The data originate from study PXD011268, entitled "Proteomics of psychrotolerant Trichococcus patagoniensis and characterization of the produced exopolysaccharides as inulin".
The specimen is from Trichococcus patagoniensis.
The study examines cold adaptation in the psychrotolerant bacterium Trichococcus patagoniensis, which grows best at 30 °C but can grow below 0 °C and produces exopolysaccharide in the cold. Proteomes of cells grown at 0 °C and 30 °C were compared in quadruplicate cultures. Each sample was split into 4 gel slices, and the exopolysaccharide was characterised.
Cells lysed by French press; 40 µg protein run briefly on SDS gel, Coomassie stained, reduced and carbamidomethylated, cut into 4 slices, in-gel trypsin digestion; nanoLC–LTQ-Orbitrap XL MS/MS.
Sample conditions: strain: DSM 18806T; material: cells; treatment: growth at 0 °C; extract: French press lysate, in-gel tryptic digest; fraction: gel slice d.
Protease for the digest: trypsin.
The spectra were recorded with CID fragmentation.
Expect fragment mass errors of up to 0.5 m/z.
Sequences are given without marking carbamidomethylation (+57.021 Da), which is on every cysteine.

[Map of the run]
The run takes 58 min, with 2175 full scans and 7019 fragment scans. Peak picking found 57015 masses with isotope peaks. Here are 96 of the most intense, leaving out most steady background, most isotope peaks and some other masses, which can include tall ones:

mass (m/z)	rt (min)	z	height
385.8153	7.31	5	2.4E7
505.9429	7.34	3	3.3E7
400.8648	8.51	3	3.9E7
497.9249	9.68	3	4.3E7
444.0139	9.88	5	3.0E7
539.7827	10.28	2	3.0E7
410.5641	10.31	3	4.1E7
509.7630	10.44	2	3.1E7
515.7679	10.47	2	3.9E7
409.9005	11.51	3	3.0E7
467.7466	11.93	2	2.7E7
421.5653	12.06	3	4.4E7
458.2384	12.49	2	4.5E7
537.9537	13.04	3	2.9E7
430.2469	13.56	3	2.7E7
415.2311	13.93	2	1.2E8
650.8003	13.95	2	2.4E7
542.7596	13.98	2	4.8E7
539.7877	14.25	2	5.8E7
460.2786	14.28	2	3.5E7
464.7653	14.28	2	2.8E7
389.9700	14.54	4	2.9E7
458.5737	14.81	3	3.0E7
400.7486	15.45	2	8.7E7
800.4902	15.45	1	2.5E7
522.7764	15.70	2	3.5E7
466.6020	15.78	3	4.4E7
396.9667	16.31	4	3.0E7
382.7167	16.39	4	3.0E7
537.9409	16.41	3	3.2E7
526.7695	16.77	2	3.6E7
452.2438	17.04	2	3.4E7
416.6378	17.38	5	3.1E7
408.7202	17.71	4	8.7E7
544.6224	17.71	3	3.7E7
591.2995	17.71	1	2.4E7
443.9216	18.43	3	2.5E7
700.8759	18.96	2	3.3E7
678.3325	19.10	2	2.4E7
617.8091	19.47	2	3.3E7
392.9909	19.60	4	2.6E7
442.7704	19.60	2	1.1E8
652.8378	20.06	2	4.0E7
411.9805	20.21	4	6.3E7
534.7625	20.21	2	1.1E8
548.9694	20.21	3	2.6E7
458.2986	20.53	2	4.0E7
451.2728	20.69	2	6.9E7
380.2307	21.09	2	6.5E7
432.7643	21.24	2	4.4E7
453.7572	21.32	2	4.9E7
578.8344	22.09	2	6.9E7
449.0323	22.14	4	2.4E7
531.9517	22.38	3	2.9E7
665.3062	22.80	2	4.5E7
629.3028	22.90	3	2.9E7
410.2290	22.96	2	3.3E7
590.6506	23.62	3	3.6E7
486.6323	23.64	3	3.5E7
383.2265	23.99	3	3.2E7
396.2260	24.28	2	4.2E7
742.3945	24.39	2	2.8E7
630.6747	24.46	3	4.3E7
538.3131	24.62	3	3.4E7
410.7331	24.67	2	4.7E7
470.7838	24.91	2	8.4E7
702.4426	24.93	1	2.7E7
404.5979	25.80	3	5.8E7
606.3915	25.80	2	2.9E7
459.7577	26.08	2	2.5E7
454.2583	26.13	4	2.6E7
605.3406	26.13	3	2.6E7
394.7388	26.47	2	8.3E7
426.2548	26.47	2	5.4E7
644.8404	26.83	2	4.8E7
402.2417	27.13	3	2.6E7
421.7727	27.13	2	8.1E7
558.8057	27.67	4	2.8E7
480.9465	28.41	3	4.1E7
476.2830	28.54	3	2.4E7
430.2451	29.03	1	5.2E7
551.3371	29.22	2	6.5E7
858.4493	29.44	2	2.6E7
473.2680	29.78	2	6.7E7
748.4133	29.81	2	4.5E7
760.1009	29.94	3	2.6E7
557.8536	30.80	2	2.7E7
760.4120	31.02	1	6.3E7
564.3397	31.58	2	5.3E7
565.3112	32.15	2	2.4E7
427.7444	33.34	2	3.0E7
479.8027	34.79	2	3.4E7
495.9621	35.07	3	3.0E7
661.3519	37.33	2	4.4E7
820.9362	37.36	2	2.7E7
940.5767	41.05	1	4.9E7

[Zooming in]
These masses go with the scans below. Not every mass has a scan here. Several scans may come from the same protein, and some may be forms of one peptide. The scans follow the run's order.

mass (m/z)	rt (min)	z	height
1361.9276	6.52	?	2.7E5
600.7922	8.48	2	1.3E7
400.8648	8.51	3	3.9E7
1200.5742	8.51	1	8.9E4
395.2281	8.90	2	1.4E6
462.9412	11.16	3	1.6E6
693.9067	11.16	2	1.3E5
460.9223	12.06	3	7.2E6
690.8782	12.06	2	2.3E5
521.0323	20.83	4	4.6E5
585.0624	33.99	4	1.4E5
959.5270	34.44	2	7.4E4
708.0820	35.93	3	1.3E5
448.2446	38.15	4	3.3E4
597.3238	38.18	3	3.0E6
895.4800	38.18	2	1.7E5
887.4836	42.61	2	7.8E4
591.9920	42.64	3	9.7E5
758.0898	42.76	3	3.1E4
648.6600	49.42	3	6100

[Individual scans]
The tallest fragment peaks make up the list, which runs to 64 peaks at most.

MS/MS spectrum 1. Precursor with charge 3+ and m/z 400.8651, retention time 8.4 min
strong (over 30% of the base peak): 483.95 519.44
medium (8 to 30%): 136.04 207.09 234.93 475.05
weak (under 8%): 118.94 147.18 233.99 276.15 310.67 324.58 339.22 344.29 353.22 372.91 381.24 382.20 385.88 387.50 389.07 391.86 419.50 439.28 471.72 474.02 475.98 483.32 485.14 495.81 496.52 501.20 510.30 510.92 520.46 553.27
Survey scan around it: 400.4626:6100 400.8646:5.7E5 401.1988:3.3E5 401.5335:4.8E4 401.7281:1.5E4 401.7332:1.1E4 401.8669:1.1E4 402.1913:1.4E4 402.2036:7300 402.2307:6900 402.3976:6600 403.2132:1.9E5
Plausible peptides:
1. YAERQGGYTR - near certain, 99%
From: Large ribosomal subunit protein bL17 (rplQ, A0A2T5IP66)
Explained peaks: 136.04 = imm(Y); 207.09 = a2; 234.93 = b2; 324.58 = b5^2; 344.29 = b6-18^2; 419.50 = y7^2; 439.28 = y3; 475.05 = y8-18^2 or y8-17^2; 483.95 = y8^2; 519.44 = y9^2; 553.27 = y5

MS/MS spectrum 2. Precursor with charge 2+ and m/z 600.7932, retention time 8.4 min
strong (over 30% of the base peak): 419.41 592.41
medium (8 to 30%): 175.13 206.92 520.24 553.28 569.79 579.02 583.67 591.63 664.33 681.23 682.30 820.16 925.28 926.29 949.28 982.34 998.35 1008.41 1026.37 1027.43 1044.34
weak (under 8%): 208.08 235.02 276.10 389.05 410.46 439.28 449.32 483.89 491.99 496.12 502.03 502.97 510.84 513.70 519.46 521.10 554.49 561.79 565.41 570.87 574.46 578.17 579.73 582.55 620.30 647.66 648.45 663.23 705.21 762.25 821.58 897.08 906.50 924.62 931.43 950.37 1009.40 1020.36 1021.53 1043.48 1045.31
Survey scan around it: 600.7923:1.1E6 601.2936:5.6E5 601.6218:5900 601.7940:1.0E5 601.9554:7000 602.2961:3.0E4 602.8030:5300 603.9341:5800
The same neutral mass as scan 1, at another charge and at about the same time. Recurring here: scan 1's b2, y3, y5, y7^2 and y8^2.
Plausible peptides:
1. YAERQGGYTR - near certain, 99%
From: Large ribosomal subunit protein bL17 (rplQ, A0A2T5IP66)
Explained peaks: 175.13 = y1; 206.92 = a2; 235.02 = b2; 276.10 = y2; 419.41 = y7^2; 439.28 = y3; 483.89 = y8^2; 496.12 = y4; 520.24 = b4; 521.10 = b4 13C; 553.28 = y5; 591.63 = precursor-18^2; 620.30 = a5; 663.23 = y6-18; 664.33 = y6-17; 681.23 = y6; 682.30 = y6 13C; 705.21 = b6; 762.25 = b7; 925.28 = b8; 926.29 = b8 13C; 998.35 = a9; 1008.41 = b9-18; 1020.36 = y9-17; 1021.53 = y9-17 13C; 1026.37 = b9; 1027.43 = b9 13C

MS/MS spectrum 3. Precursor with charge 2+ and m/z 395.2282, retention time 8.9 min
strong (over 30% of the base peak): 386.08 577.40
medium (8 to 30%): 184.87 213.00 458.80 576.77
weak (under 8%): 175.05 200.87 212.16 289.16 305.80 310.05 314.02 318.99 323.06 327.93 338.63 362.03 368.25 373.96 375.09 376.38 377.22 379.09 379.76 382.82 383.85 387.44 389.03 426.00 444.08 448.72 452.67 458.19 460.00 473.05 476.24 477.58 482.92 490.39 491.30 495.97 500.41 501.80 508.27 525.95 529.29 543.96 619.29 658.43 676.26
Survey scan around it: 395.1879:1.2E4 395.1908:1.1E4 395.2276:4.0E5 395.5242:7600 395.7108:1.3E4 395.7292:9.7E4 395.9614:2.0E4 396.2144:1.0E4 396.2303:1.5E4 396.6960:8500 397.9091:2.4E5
Plausible peptides:
1. IVTTEAR - near certain, 98%
From: Large ribosomal subunit protein bL17 (rplQ, A0A2T5IP66)
Explained peaks: 184.87 = a2; 213.00 = b2; 314.02 = b3; 386.08 = precursor-18^2; 458.19 = y4-18; 476.24 = y4; 577.40 = y5; 676.26 = y6

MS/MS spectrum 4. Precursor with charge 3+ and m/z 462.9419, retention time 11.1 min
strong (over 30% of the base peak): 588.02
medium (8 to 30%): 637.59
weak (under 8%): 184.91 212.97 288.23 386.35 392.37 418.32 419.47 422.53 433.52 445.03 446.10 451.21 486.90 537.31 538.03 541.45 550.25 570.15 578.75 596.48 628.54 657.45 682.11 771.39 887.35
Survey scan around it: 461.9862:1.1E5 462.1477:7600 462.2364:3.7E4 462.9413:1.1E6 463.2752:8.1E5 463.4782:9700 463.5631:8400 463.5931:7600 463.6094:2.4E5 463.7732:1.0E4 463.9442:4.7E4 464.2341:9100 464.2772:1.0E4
Plausible peptides:
1. IVTTEARAKEIR - near certain, 99%
From: Large ribosomal subunit protein bL17 (rplQ, A0A2T5IP66)
Explained peaks: 212.97 = b2; 288.23 = y2; 392.37 = y10^3; 422.53 = y7^2; 537.31 = y9^2; 578.75 = y10-18^2; 588.02 = y10^2; 628.54 = y11-18^2; 637.59 = y11^2; 771.39 = b7

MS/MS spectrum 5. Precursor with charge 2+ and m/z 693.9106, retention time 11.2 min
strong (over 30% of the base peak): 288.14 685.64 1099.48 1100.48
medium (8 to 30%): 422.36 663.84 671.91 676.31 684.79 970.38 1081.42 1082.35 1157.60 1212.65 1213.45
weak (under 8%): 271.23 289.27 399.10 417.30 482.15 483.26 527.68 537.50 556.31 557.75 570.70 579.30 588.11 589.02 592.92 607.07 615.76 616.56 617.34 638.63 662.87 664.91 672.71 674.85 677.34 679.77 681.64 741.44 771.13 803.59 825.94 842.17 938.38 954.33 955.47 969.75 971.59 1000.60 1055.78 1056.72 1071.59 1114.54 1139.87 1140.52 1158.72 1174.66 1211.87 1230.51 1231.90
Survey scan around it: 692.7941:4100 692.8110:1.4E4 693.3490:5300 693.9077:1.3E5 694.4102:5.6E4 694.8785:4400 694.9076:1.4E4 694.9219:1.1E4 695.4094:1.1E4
Plausible peptides:
1. IVTTEARAKEIR - near certain, 99%
From: Large ribosomal subunit protein bL17 (rplQ, A0A2T5IP66)
Explained peaks: 288.14 = y2; 399.10 = y3-18; 417.30 = y3; 422.36 = y7^2; 684.79 = precursor-18^2; 685.64 = precursor-17^2; 955.47 = y8-17; 970.38 = b9; 1081.42 = b10-18; 1099.48 = b10; 1100.48 = b10 13C; 1157.60 = y10-17; 1158.72 = y10-17 13C; 1174.66 = y10; 1212.65 = b11

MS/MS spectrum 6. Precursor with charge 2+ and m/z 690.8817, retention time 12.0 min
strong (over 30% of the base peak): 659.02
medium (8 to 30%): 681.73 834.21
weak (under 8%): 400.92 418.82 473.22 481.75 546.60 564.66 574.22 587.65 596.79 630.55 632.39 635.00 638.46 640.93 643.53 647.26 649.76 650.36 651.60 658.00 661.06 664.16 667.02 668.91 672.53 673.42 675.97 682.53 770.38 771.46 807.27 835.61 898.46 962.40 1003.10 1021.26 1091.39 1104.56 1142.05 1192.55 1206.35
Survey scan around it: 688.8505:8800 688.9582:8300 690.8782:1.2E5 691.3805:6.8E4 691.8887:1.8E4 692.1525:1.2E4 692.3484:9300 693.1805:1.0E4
Plausible peptides:
1. STTEKM(+15.99)ITLGKR - near certain, 99%
From: Large ribosomal subunit protein bL17 (rplQ, A0A2T5IP66)
Explained peaks: 574.22 = y5; 596.79 = y10^2; 681.73 = precursor-18^2; 807.27 = b7; 834.21 = y7; 962.40 = y8; 1021.26 = b9; 1206.35 = b11

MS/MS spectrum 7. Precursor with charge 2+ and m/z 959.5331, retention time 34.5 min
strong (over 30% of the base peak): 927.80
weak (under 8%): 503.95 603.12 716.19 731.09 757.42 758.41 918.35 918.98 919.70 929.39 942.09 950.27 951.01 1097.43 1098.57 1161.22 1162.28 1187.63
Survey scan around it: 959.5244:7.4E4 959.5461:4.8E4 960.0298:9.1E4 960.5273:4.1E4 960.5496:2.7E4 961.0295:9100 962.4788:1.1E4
Plausible peptides:
1. KAM(+15.99)LRDLTTDLLINER - toss-up, 60%
From: Large ribosomal subunit protein bL17 (rplQ, A0A2T5IP66), if the peptide is right
Explained peaks: 757.42 = y6; 758.41 = y6 13C; 1161.22 = b10; 1162.28 = b10 13C; 1187.63 = y10

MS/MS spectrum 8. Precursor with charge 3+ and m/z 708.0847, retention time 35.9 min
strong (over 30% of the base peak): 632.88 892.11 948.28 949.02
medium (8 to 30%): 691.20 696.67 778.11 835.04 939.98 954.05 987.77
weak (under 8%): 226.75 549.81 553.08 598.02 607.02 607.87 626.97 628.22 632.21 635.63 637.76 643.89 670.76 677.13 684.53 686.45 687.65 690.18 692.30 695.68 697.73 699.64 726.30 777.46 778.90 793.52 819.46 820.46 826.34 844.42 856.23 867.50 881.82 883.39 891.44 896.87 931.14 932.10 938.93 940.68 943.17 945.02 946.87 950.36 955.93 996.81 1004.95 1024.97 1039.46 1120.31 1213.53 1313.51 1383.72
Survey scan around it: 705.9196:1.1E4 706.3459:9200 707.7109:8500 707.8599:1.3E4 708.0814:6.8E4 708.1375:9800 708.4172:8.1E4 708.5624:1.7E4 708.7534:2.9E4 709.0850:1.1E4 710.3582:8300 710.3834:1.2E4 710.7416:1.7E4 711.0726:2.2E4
Plausible peptides:
1. LIINNGNAVDIGQVVIVDKK - very likely, 90%
From: Cell fate regulator YaaT (PSP1 superfamily) (C8U37_11617, A0A2T5IFQ9)
Explained peaks: 549.81 = y10^2; 632.88 = y18^3; 778.11 = y15^2; 793.52 = b8-17; 835.04 = y16^2; 891.44 = b9-18; 892.11 = y17^2; 939.98 = y18-17^2 or y18-18^2; 949.02 = y18^2; 1383.72 = y13

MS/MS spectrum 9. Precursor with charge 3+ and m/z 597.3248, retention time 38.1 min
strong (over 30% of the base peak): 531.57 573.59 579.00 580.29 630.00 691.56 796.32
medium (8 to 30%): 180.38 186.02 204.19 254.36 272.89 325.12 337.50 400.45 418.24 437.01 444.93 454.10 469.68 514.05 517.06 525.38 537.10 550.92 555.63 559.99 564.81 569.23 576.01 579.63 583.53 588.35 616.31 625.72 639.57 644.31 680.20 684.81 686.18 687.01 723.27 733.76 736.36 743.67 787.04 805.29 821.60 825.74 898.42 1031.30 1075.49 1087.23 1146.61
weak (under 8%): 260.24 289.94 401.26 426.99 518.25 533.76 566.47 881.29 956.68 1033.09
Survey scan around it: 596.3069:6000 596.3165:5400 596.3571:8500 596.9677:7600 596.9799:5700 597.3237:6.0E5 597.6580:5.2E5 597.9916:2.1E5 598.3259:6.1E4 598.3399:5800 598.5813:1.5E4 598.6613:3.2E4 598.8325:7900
Plausible peptides:
1. AM(+15.99)LRDLTTDLLINER - very likely, 90%
From: Large ribosomal subunit protein bL17 (rplQ, A0A2T5IP66)
Explained peaks: 418.24 = y3; 437.01 = y7^2; 531.57 = y4; 564.81 = b10-18^2; 573.59 = b10^2 or y14^3; 630.00 = b11^2; 644.31 = y5; 956.68 = y8-17; 1146.61 = b10

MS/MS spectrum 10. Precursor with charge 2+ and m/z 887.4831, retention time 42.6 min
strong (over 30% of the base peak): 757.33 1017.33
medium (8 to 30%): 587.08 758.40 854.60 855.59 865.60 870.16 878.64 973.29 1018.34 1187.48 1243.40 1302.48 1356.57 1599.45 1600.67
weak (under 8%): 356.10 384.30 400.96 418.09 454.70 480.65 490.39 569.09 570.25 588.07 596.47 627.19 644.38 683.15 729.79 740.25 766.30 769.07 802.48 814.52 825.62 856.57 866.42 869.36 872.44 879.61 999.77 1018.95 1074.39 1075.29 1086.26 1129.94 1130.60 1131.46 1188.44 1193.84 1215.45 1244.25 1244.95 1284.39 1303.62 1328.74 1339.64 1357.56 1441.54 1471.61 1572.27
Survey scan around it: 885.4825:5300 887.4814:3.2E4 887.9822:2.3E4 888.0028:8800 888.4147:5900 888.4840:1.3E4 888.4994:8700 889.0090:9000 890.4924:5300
Plausible peptides:
1. AMLRDLTTDLLINER - near certain, 99%
From: Large ribosomal subunit protein bL17 (rplQ, A0A2T5IP66)
Explained peaks: 400.96 = y3-17; 418.09 = y3; 569.09 = b5-18; 587.08 = b5; 588.07 = b5 13C; 627.19 = y5-17; 683.15 = b6-17; 729.79 = y12^2; 740.25 = y6-17; 757.33 = y6; 758.40 = y6 13C; 872.44 = y7; 973.29 = y8; 1017.33 = b9; 1018.34 = b9 13C; 1074.39 = y9; 1075.29 = y9 13C; 1187.48 = y10; 1188.44 = y10 13C; 1215.45 = a11; 1243.40 = b11; 1244.25 = b11 13C; 1302.48 = y11; 1303.62 = y11 13C; 1339.64 = b12-17; 1356.57 = b12; 1357.56 = b12 13C; 1441.54 = y12-17

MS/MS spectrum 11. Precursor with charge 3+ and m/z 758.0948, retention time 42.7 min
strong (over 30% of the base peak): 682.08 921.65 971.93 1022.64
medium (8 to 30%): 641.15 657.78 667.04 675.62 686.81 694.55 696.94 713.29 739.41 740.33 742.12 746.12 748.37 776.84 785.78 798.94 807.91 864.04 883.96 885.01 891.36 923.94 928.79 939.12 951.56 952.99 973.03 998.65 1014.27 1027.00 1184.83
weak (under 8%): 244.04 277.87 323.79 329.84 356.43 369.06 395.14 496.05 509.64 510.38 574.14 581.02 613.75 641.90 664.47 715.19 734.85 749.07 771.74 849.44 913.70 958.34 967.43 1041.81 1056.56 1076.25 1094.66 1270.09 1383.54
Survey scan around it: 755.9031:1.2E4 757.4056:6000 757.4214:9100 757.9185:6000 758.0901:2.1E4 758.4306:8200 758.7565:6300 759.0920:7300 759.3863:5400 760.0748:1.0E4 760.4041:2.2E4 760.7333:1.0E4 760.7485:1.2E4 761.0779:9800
Plausible peptides:
1. DLTTDLLINERIVTTEARAK - very likely, 90%
From: Large ribosomal subunit protein bL17 (rplQ, A0A2T5IP66)
Explained peaks: 356.43 = y3-18; 675.62 = y6; 694.55 = y12^2; 742.12 = y13-18^2; 749.07 = b13^2; 776.84 = y7; 807.91 = y14^2; 864.04 = y15^2; 921.65 = y16^2; 971.93 = y17^2; 1022.64 = y18^2

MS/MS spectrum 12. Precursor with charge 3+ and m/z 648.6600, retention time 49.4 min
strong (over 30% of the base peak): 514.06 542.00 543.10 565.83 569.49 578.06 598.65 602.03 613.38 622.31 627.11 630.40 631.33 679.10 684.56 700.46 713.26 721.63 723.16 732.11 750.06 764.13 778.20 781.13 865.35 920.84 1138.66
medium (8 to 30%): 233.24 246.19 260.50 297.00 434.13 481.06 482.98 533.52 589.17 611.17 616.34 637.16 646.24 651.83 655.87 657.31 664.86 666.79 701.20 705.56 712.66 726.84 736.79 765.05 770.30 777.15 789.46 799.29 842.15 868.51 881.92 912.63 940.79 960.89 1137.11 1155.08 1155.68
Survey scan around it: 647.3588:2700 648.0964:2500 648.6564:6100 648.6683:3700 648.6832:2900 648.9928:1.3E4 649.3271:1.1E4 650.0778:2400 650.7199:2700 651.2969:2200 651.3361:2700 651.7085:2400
Plausible peptides:
1. TLCCSTFLGDFVPVSIK - near certain, 98%
From: Cell fate regulator YaaT (PSP1 superfamily) (C8U37_11617, A0A2T5IFQ9)
Explained peaks: 481.06 = y9^2; 543.10 = y5; 578.06 = b10^2; 611.17 = y11^2; 622.31 = b5; 651.83 = b11^2; 701.20 = b12^2; 705.56 = y13^2; 723.16 = b6; 750.06 = b13^2; 789.46 = y7; 799.29 = b14^2; 865.35 = y15^2

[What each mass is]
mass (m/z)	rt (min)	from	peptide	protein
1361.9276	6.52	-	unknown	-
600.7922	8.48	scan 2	YAERQGGYTR	rplQ
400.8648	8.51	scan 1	YAERQGGYTR	rplQ
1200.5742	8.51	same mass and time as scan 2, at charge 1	YAERQGGYTR	rplQ
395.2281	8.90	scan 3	IVTTEAR	rplQ
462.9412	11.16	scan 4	IVTTEARAKEIR	rplQ
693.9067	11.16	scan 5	IVTTEARAKEIR	rplQ
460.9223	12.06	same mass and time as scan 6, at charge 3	STTEKM(+15.99)ITLGKR	rplQ
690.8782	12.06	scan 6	STTEKM(+15.99)ITLGKR	rplQ
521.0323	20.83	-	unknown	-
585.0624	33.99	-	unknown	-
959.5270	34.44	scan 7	KAM(+15.99)LRDLTTDLLINER (uncertain)	rplQ, if the peptide is right
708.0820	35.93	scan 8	LIINNGNAVDIGQVVIVDKK	Cell fate regulator YaaT (PSP1 superfamily) (A0A2T5IFQ9)
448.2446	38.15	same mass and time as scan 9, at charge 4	AM(+15.99)LRDLTTDLLINER	rplQ
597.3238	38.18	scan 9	AM(+15.99)LRDLTTDLLINER	rplQ
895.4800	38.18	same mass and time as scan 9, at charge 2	AM(+15.99)LRDLTTDLLINER	rplQ
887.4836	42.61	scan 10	AMLRDLTTDLLINER	rplQ
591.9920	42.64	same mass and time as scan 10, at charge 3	AMLRDLTTDLLINER	rplQ
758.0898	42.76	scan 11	DLTTDLLINERIVTTEARAK	rplQ
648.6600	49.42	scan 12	TLCCSTFLGDFVPVSIK	Cell fate regulator YaaT (PSP1 superfamily) (A0A2T5IFQ9)

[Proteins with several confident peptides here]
- Scans 1, 2, 3, 4, 5, 6, 9, 10 and 11: 6 peptides of Large ribosomal subunit protein bL17 (rplQ, A0A2T5IP66). These scans cover residues 15-53 and 97-106 of its 126 residues. Scan 7 may belong here too.
- Scans 8 and 12: 2 peptides of Cell fate regulator YaaT (PSP1 superfamily) (C8U37_11617, A0A2T5IFQ9). These scans cover residues 31-50 and 164-180 of its 263 residues.